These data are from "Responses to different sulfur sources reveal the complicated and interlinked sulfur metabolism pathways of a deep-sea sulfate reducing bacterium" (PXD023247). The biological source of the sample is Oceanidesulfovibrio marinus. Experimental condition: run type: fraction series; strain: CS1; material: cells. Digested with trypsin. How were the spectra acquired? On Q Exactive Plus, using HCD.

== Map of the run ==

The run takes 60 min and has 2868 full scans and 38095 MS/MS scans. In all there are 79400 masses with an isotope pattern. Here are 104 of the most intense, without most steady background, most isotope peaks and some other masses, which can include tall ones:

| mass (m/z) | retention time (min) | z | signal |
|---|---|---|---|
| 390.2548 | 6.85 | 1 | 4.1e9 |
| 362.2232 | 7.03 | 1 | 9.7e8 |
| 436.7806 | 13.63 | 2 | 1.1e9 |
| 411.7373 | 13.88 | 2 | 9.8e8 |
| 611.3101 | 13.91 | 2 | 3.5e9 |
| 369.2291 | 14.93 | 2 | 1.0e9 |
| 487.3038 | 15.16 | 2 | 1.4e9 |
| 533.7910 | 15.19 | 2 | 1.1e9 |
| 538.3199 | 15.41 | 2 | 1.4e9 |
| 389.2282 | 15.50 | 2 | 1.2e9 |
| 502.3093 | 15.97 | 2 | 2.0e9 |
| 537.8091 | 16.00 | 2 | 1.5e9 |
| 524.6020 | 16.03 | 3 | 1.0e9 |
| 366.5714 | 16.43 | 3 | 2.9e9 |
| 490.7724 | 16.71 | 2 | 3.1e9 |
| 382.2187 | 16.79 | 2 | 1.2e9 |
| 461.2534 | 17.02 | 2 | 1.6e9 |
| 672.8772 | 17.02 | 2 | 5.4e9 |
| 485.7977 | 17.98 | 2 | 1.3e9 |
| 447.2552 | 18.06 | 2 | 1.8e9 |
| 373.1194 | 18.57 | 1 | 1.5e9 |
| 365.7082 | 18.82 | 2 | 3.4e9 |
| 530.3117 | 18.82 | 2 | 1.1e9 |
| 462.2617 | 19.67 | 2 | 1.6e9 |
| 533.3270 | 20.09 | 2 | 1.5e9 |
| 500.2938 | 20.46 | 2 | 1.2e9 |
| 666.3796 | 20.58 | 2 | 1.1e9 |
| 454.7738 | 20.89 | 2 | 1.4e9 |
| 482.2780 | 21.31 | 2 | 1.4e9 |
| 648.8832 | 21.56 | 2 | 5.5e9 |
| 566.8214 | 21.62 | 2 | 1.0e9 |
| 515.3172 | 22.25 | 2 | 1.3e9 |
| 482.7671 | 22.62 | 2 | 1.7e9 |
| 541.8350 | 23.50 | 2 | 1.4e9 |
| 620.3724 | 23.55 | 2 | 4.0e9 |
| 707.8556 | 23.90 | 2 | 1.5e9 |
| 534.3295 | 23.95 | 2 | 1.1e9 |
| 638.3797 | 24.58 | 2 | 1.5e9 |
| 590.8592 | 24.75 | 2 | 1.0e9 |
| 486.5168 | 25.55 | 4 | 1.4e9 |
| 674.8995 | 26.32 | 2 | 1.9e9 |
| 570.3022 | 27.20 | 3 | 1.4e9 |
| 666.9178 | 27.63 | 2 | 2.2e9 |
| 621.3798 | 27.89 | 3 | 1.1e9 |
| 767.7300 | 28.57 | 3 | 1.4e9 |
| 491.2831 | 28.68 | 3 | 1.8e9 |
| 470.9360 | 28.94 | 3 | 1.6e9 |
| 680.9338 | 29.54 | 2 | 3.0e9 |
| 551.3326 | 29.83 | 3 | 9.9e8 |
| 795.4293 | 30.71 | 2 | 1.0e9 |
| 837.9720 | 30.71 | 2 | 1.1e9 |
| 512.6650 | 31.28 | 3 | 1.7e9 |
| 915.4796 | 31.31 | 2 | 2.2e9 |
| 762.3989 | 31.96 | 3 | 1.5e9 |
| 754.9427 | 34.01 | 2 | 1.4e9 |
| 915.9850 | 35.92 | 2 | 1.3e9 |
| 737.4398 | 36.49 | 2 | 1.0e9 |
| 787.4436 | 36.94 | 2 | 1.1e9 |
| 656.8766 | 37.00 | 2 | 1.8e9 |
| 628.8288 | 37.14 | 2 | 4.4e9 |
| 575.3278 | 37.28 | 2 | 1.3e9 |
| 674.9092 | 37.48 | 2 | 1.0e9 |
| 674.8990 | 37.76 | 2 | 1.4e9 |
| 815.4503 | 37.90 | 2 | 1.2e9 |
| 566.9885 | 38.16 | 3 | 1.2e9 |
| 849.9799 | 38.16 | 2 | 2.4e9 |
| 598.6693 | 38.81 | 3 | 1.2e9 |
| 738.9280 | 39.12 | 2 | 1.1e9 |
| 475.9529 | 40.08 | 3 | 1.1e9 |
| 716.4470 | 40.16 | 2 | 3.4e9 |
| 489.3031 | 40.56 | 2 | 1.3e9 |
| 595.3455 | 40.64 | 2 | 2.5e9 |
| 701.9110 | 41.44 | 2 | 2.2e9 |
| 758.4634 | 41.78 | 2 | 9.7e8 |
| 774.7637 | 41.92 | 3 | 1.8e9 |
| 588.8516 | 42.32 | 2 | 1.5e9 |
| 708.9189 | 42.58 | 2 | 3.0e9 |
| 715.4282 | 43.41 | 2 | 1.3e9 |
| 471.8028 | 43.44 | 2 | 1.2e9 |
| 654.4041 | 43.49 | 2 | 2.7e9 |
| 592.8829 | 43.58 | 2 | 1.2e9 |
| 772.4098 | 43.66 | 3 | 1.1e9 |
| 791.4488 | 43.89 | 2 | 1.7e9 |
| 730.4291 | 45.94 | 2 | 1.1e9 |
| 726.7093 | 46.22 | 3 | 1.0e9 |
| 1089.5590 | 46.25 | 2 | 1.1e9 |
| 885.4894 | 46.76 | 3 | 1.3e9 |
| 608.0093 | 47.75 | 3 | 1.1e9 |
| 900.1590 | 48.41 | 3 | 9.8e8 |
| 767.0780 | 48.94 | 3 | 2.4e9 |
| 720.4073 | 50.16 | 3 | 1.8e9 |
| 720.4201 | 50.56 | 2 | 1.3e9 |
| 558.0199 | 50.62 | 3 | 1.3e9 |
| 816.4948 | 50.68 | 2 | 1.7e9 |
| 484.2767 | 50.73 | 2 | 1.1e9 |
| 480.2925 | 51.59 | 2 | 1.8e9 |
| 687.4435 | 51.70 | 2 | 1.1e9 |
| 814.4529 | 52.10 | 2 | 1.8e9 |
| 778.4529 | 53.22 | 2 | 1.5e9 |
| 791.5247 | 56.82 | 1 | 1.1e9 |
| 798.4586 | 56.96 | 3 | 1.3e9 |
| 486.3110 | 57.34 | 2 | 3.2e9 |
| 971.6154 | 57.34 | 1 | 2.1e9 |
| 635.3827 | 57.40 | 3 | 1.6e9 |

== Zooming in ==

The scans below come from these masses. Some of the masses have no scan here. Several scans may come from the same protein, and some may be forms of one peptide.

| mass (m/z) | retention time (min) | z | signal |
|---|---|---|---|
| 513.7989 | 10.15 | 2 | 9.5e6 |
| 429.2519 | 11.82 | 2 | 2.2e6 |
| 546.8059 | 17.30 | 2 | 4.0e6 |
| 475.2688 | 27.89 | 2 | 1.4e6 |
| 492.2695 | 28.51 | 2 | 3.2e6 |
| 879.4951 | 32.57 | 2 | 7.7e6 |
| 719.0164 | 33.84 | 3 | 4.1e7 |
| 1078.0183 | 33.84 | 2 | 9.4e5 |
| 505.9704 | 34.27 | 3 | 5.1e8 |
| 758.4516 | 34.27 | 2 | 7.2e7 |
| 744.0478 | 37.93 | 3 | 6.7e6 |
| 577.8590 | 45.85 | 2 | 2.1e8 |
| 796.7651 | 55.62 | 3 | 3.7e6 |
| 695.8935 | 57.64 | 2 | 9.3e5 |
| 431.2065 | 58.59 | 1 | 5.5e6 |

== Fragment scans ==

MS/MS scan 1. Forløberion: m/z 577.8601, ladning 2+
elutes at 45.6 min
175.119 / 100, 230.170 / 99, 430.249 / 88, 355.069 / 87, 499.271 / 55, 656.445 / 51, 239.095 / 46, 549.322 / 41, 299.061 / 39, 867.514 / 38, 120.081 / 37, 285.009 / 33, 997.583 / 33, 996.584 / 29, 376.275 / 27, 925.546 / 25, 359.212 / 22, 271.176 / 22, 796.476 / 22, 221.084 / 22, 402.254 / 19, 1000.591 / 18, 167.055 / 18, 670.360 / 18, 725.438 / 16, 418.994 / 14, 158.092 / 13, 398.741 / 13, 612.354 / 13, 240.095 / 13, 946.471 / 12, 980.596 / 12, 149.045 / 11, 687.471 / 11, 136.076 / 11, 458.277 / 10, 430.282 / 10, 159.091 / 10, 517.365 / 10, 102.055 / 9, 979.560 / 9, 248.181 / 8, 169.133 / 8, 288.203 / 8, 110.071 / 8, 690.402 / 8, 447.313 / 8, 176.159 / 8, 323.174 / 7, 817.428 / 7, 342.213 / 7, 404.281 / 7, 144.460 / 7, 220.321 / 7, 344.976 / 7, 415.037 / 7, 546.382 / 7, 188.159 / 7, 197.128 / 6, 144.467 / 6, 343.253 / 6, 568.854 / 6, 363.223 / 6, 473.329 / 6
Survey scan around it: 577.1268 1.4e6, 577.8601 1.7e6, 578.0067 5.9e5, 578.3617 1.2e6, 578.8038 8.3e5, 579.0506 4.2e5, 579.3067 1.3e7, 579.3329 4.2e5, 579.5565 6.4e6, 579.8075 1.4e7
Possible peptides:
1) (+229.16)-PGDLLAAIR [firm, 99%]
Identified fragments:
158.092  y1-NH3
175.119  y1
230.170  cleaved tag
271.176  y2-NH3
288.203  y2
342.213  y3-NH3
499.271  b3
568.854  precursor-H2O 2+
612.354  b4
656.445  y6
725.438  b5
796.476  b6
867.514  b7
980.596  b8

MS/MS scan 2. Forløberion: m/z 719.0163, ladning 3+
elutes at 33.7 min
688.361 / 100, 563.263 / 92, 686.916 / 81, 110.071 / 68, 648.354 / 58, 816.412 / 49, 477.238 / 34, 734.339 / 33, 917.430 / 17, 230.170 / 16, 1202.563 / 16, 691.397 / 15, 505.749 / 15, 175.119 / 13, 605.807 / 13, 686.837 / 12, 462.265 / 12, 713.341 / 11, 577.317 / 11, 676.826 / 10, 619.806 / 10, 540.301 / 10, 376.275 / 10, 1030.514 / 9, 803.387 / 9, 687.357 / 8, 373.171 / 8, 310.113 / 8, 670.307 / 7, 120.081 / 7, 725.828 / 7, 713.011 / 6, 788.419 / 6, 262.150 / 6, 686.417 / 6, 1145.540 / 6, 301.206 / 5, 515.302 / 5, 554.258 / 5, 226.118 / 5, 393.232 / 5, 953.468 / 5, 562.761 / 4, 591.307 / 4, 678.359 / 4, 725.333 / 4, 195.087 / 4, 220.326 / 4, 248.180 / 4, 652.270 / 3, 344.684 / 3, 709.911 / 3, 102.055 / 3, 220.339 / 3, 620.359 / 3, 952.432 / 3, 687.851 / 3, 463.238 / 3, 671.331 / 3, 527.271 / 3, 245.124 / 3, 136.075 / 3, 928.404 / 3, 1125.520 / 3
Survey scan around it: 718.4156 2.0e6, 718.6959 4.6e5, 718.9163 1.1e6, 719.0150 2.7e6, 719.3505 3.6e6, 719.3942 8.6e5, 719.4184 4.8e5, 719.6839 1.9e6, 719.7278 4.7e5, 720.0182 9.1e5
Possible peptides:
1) (+229.16)-YFFEHGDINDPETVSR [firm, 99%]
Identified fragments:
102.055  imm(E)
110.071  imm(H)
120.081  imm(F)
136.075  imm(Y)
175.119  y1
195.087  int HG
230.170  cleaved tag
245.124  y2-NH3
262.150  y2
310.113  int HGD
344.684  y6 2+
393.232  b1
462.265  y4
477.238  b5 2+
505.749  b6 2+
540.301  b2
554.258  b7-H2O 2+
563.263  b7 2+
591.307  y5
619.806  b8 2+
670.307  y12 2+
671.331  y6-NH3
676.826  b9 2+
688.361  y6
713.011  precursor-H2O 3+
713.341  precursor-NH3 3+
725.333  b10-H2O 2+
725.828  b10-NH3 2+
734.339  b10 2+
788.419  a4
803.387  y7
816.412  b4
917.430  y8
953.468  b5
1030.514  y9
1125.520  b7
1145.540  y10
1202.563  y11

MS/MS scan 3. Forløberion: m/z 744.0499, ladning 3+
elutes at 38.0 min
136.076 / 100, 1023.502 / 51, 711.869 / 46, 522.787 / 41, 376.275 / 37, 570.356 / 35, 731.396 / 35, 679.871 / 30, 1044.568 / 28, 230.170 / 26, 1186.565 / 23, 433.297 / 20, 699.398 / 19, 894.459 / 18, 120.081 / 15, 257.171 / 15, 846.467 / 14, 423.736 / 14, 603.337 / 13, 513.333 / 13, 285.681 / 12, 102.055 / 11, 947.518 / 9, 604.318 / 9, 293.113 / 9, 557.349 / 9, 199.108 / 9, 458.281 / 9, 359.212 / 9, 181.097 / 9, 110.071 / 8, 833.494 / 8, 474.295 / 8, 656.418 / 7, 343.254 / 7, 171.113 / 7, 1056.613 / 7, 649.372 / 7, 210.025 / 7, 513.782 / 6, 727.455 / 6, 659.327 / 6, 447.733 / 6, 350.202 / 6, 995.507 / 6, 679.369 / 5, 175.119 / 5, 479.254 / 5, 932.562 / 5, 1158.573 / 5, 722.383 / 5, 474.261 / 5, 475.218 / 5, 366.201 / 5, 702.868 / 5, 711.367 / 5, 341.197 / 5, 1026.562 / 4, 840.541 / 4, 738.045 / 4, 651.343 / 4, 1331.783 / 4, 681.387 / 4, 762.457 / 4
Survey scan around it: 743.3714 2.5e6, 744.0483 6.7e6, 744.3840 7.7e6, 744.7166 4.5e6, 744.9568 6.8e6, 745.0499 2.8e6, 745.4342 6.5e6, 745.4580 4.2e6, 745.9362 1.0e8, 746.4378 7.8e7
Possible peptides:
1) (+229.16)-LMEQYEYPTFEGHK(+229.16) [firm, 99%]
Identified fragments:
102.055  imm(E)
110.071  imm(H)
120.081  imm(F)
136.076  imm(Y)
171.113  int PT-CO
181.097  int PT-H2O
199.108  int PT
230.170  cleaved tag
257.171  y2 2+
285.681  y3 2+
293.113  int YE
341.197  y4-H2O 2+
343.254  b1
350.202  y4 2+
376.275  y1
423.736  y5 2+
474.261  y6 2+
474.295  b2
475.218  int PTFE
513.333  y2
513.782  y7-H2O 2+
522.787  y7 2+
570.356  y3
603.337  b3
604.318  y8 2+
681.387  y4-H2O
699.398  y4
731.396  b4
738.045  precursor-H2O 3+
846.467  y5
894.459  b5
947.518  y6
995.507  a6
1023.502  b6
1026.562  y7-H2O
1044.568  y7
1158.573  a7
1186.565  b7
Apparently also in the isolation window: (+229.16)-EVVVAITDGK(+229.16) (2+, m/z 744.96): y2 433.297, b2 458.281, b3 557.349, y4 649.372, b4 656.418, b5 727.455, y5 762.457, y6 833.494, b6 840.541, y7 932.562, b8 1056.613

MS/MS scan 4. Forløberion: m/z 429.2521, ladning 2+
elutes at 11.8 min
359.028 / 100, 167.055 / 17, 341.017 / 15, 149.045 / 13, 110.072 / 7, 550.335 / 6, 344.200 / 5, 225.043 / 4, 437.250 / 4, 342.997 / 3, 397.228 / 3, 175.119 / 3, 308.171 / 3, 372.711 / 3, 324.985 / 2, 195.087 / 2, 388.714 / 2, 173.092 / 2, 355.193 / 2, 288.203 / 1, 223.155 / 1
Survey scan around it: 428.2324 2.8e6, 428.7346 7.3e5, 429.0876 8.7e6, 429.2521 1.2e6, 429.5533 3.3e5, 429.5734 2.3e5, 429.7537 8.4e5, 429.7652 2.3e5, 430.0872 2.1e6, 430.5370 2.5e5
Possible peptides:
1) LGHLVYR [good, 90%]
Identified fragments:
110.072  imm(H)
175.119  y1
308.171  b3
344.200  y5 2+
372.711  y6 2+
437.250  y3
550.335  y4

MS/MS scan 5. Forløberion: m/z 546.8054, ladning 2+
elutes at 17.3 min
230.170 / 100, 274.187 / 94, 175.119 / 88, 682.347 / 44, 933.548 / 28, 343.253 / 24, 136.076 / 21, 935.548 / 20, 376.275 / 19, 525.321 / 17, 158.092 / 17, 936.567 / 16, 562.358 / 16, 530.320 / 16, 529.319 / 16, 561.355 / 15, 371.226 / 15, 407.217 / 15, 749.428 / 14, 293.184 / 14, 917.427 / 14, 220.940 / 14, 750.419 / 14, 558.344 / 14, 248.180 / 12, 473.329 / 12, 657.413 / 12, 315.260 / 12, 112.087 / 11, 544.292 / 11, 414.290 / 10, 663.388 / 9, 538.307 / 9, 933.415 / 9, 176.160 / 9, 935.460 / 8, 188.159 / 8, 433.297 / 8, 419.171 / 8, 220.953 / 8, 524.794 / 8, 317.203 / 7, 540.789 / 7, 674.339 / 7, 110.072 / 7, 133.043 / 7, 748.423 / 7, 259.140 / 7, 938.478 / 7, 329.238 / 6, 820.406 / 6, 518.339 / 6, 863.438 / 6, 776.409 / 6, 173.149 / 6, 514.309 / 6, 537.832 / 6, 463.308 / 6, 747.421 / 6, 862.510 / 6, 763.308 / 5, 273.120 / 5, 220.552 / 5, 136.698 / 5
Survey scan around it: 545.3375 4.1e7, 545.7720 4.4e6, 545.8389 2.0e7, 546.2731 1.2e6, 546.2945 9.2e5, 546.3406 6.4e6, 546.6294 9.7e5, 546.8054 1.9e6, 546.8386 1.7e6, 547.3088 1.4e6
Possible peptides:
1) (+229.16)-SIQVC(+57.02)TR [firm, 98%]
Identified fragments:
112.087  imm(R-NH3)
133.043  imm(C(cam))
158.092  y1-NH3
175.119  y1
230.170  cleaved tag
259.140  y2-NH3
317.203  b1
419.171  y3-NH3
558.344  b3
657.413  b4
776.409  y6

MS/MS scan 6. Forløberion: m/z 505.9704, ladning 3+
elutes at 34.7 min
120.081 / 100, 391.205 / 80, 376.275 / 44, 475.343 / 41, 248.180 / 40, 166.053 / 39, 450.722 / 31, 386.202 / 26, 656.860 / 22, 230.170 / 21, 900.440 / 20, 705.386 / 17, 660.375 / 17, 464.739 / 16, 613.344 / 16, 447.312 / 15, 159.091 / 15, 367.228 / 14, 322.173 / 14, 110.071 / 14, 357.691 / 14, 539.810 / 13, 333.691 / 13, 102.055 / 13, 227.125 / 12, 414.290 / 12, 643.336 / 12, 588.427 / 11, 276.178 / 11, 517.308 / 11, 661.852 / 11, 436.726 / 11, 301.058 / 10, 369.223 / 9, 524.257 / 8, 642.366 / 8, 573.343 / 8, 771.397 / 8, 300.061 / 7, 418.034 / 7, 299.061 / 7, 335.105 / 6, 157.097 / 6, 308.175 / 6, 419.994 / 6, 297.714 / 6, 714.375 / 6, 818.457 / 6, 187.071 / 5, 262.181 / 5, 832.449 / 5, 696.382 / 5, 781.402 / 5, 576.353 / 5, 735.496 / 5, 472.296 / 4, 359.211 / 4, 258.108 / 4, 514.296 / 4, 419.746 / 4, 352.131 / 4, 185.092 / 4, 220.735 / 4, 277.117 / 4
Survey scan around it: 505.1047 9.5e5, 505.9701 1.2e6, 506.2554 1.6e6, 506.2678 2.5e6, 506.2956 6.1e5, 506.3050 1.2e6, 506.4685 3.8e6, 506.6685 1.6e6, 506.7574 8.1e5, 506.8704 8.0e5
Possible peptides:
1) (+229.16)-ALHDDFIVK(+229.16) [firm, 99%]
Identified fragments:
110.071  imm(H)
120.081  imm(F)
230.170  cleaved tag
276.178  b3 2+
333.691  b4 2+
376.275  y1
391.205  b5 2+
414.290  b2
464.739  b6 2+
475.343  y2
588.427  y3
735.496  y4
781.402  b5

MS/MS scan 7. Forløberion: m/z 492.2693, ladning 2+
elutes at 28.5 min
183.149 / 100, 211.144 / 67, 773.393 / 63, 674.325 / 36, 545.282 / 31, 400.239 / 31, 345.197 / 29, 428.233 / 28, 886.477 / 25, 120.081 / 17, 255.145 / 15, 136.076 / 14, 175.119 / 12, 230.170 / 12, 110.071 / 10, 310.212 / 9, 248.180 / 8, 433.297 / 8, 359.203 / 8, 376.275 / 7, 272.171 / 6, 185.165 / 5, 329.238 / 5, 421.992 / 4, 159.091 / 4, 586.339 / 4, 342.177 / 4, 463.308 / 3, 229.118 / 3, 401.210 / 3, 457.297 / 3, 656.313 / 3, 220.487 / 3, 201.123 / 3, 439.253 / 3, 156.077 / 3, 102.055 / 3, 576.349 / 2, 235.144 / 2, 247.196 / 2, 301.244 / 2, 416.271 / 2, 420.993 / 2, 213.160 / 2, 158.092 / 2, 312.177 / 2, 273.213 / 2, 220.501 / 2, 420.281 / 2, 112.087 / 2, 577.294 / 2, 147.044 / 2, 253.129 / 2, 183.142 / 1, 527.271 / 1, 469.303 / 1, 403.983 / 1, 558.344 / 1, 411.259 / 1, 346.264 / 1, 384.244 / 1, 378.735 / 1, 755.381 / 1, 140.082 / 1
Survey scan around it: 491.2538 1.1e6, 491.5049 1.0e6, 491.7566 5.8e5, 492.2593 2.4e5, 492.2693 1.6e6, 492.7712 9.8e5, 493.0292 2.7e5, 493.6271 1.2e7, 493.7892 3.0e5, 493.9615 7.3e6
Possible peptides:
1) PLVEWSPR [firm, 99%]
Identified fragments:
102.055  imm(E)
112.087  imm(R-NH3)
158.092  y1-NH3
159.091  imm(W)
175.119  y1
183.149  a2
185.165  int LV-CO
201.123  int VE-CO
211.144  b2
213.160  int LV
229.118  int VE
255.145  y2-NH3
272.171  y2
310.212  b3
342.177  y3-NH3
359.203  y3
411.259  a4
439.253  b4
527.271  y4-H2O
545.282  y4
656.313  y5-H2O
674.325  y5
755.381  y6-H2O
773.393  y6
886.477  y7

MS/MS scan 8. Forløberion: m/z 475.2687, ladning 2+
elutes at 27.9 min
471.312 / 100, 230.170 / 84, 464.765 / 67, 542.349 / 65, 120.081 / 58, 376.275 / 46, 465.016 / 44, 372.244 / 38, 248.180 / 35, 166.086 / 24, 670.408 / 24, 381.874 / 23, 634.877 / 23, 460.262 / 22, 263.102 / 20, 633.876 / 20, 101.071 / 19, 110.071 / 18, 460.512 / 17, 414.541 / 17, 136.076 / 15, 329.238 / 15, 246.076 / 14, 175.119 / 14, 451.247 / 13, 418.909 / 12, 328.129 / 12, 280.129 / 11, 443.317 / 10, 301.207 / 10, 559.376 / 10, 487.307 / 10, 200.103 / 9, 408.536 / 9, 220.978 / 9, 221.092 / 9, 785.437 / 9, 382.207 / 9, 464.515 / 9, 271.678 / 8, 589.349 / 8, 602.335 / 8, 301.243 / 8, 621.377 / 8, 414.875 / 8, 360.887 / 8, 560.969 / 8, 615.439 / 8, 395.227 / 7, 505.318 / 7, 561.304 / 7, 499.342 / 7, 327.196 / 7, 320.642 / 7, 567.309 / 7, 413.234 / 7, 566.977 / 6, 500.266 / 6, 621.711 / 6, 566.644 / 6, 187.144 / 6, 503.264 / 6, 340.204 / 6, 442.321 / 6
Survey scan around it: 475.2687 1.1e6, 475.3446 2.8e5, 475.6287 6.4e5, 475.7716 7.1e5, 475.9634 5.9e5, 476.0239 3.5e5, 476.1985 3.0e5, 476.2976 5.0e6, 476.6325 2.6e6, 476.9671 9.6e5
Possible peptides:
1) (+229.16)-AAVAQNF [firm, 99%]
Identified fragments:
101.071  imm(Q)
120.081  imm(F)
166.086  y1
230.170  cleaved tag
263.102  y2-NH3
280.129  y2
301.207  b1
372.244  b2
443.317  a3
471.312  b3
542.349  b4
670.408  b5

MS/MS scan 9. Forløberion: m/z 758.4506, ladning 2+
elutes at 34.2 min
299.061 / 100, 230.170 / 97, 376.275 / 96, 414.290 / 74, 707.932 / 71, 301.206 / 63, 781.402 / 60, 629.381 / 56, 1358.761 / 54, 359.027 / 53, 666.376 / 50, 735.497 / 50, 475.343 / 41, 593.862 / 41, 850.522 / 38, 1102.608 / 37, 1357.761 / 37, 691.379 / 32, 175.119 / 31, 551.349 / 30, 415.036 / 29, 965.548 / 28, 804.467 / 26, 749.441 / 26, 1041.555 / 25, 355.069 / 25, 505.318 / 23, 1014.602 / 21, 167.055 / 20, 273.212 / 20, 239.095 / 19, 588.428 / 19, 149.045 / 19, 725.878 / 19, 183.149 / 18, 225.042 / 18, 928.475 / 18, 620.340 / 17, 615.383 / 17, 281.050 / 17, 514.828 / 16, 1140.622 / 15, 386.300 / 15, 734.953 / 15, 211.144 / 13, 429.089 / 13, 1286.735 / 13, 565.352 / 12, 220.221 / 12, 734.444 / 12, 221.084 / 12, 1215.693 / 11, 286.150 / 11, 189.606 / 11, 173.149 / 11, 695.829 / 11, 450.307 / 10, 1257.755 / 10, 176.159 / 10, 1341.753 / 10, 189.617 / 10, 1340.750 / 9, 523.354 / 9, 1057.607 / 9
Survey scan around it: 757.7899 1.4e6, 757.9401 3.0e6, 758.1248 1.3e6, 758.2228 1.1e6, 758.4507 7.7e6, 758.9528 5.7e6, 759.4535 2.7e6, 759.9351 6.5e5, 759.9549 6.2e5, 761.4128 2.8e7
The same neutral mass as scan 6, in a different charge state and at about the same time. Shared peaks include that scan's b2, b5, y1, y2, y3 and y4.
Possible peptides:
1) (+229.16)-ALHDDFIVK(+229.16) [firm, 99%]
Identified fragments:
230.170  cleaved tag
273.212  a1
301.206  b1
376.275  y1
386.300  a2
414.290  b2
475.343  y2
523.354  a3
551.349  b3
588.428  y3
666.376  b4
735.497  y4
749.441  precursor-H2O 2+
781.402  b5
850.522  y5
928.475  b6
965.548  y6
1041.555  b7
1102.608  y7
1140.622  b8
1215.693  y8

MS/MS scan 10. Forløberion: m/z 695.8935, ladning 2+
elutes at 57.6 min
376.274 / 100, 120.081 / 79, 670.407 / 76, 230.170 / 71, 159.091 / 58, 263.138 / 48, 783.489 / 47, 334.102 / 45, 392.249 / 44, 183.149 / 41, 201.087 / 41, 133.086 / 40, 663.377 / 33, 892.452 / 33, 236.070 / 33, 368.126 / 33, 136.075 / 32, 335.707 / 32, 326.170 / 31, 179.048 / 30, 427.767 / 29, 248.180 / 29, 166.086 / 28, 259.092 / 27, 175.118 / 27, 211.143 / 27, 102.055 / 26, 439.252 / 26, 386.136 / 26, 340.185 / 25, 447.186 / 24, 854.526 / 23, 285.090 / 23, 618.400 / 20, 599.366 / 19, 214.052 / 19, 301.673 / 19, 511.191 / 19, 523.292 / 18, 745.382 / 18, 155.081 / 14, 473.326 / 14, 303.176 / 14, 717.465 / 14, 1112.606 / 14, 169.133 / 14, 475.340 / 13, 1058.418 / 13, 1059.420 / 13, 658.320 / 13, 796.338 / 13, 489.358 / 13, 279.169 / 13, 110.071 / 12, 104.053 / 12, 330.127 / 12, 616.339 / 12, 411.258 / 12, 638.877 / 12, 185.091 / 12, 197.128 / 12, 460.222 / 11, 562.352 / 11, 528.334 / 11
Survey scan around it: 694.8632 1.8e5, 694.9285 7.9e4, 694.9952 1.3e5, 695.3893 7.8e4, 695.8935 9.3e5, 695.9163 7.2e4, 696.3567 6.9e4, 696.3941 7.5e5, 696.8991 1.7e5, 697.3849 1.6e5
Possible peptides:
1) (+229.16)-NLAAALAEELF [firm, 99%]
Identified fragments:
102.055  imm(E)
120.081  imm(F)
166.086  y1
230.170  cleaved tag
279.169  y2
528.334  b3
599.366  b4
670.407  b5
783.489  b6
854.526  b7
1112.606  b9

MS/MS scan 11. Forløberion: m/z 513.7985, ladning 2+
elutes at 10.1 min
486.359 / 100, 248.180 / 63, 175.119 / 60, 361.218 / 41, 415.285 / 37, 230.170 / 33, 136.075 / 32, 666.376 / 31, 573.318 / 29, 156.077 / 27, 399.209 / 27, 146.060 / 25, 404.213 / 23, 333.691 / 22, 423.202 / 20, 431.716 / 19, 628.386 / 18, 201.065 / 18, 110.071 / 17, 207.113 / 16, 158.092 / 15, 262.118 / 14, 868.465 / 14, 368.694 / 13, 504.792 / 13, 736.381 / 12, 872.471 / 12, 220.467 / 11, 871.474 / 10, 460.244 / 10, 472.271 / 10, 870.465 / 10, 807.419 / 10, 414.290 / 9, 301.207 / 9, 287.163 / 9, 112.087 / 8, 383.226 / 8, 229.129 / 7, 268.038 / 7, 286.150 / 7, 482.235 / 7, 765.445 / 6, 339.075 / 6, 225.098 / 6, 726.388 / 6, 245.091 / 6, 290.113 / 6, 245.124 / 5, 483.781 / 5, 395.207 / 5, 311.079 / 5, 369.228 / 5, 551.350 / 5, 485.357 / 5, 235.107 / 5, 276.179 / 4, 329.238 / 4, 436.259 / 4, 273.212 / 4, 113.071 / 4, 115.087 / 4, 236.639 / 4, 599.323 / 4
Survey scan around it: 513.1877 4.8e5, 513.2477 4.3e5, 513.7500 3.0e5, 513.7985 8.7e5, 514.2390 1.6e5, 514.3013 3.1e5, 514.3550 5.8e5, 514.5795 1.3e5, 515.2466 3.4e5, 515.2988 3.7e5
Possible peptides:
1) (+229.16)-ALHDVSR [firm, 99%]
Identified fragments:
110.071  imm(H)
112.087  imm(R-NH3)
158.092  y1-NH3
175.119  y1
230.170  cleaved tag
245.124  y2-NH3
273.212  a1
301.207  b1
333.691  b4 2+
361.218  y3
383.226  b5 2+
414.290  b2
504.792  precursor-H2O 2+
551.350  b3
666.376  b4
726.388  y6
765.445  b5

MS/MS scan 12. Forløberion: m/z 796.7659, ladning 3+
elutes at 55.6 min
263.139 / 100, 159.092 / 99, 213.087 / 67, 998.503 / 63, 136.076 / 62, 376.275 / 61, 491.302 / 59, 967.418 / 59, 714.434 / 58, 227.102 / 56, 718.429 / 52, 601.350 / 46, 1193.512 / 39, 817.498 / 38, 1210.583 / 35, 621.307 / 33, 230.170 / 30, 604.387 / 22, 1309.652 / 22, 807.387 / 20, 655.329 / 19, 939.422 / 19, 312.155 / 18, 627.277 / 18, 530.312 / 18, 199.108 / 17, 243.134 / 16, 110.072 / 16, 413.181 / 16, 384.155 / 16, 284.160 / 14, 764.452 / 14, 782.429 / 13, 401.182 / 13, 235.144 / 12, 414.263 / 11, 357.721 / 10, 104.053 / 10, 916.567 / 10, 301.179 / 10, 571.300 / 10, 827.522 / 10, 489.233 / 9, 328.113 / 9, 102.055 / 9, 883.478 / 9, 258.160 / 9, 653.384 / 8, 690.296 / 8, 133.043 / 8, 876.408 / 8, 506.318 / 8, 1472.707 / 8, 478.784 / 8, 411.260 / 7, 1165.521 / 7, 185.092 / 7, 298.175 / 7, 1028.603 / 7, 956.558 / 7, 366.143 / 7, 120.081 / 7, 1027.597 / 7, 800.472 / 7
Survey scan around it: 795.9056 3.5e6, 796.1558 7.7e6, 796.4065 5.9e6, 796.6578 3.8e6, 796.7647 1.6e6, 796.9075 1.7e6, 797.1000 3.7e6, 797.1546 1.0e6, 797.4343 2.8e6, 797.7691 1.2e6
Possible peptides:
1) (+229.16)-YLFETDPDVYVVNLDK(+229.16) [firm, 99%]
Identified fragments:
102.055  imm(E)
120.081  imm(F)
136.076  imm(Y)
230.170  cleaved tag
312.155  int PDV
328.113  int DPD
376.275  y1
491.302  y2
506.318  b2
604.387  y3
653.384  b3
718.429  y4
782.429  b4
800.472  y5-NH3
817.498  y5
883.478  b5
916.567  y6
998.503  b6
1210.583  b8
1309.652  b9
1472.707  b10

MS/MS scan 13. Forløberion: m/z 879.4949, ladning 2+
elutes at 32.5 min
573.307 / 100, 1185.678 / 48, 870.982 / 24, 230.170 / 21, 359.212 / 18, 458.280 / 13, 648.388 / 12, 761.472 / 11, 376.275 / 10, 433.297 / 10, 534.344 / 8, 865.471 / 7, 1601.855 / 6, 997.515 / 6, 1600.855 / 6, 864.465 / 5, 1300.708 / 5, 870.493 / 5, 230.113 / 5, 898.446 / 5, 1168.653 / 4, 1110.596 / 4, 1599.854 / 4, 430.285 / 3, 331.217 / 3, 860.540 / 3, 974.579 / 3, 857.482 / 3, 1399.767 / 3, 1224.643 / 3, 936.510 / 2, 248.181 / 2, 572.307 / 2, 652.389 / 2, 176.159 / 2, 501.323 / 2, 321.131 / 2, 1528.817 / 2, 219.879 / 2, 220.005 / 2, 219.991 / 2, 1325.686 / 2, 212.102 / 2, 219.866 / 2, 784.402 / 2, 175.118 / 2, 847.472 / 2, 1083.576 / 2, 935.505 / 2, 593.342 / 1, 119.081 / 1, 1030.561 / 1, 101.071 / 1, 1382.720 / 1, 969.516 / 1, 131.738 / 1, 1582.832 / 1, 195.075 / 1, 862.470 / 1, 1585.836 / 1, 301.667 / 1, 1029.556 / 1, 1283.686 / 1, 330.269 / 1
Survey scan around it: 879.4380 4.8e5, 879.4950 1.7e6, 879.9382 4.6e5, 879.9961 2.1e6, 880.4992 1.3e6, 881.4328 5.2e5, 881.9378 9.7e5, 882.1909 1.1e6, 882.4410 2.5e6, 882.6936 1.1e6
Possible peptides:
1) (+229.16)-EVDPNNVLNTGK(+229.16) [firm, 99%]
Identified fragments:
212.102  int PN
230.170  cleaved tag
331.217  a1
359.212  b1
376.275  y1
430.285  a2
433.297  y2
458.280  b2
534.344  y3
573.307  b3
593.342  y9 2+
648.388  y4
761.472  y5
784.402  b5
860.540  y6
870.493  precursor-H2O 2+
870.982  precursor-NH3 2+
898.446  b6
969.516  a7
974.579  y7
997.515  b7
1110.596  b8
1168.653  y9-NH3
1185.678  y9
1224.643  b9
1283.686  y10-NH3
1300.708  y10
1325.686  b10
1382.720  b11
1399.767  y11

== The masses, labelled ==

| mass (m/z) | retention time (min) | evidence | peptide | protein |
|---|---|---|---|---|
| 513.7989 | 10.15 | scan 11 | (+229.16)-ALHDVSR | FAD-binding oxidoreductase (A0ABX6NJS6) |
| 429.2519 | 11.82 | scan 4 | LGHLVYR | Heterodisulfide reductase subunit E (A0A6P1ZPE2) |
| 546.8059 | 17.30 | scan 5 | (+229.16)-SIQVC(+57.02)TR | FAD-binding oxidoreductase (A0ABX6NJS6) |
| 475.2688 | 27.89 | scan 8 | (+229.16)-AAVAQNF | FAD-binding oxidoreductase (A0ABX6NJS6) |
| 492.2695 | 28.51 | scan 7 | PLVEWSPR | Hemerythrin (A0A6P1ZJ82) |
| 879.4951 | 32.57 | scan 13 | (+229.16)-EVDPNNVLNTGK(+229.16) | FAD-binding oxidoreductase (A0ABX6NJS6) |
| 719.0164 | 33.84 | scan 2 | (+229.16)-YFFEHGDINDPETVSR | rfbB |
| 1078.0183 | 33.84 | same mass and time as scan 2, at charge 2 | (+229.16)-YFFEHGDINDPETVSR | rfbB |
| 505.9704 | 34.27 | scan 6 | (+229.16)-ALHDDFIVK(+229.16) | Hemerythrin (A0A6P1ZJ82) |
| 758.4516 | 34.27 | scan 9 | (+229.16)-ALHDDFIVK(+229.16) | Hemerythrin (A0A6P1ZJ82) |
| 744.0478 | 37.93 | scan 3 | (+229.16)-LMEQYEYPTFEGHK(+229.16) | Hemerythrin (A0A6P1ZJ82) |
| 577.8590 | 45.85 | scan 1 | (+229.16)-PGDLLAAIR | Heterodisulfide reductase subunit E (A0A6P1ZPE2) |
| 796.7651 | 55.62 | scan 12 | (+229.16)-YLFETDPDVYVVNLDK(+229.16) | rfbB |
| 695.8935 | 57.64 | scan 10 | (+229.16)-NLAAALAEELF | FAD-binding oxidoreductase (A0ABX6NJS6) |
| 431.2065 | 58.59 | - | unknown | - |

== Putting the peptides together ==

- Scans 1 and 4: 2 peptides of Heterodisulfide reductase subunit E (DQK91_00245, A0A6P1ZPE2). These scans cover residues 85-93 and 371-377 of its 392 residues.
- Scans 2 and 12: 2 peptides of dTDP-glucose 4,6-dehydratase (rfbB, A0ABX6NBG7). These scans cover residues 19-34 and 56-71 of its 340 residues.
- Scans 3, 6, 7 and 9: 3 peptides of Hemerythrin (DQK91_08710, A0A6P1ZJ82). These scans cover residues 2-9 and 65-87 of its 136 residues.
- Scans 5, 8, 10, 11 and 13: 5 peptides of FAD-binding oxidoreductase (E8L03_19270, A0ABX6NJS6). These scans cover residues 36-46, 522-528, 674-685, 724-730 and 850-856 of its 1214 residues.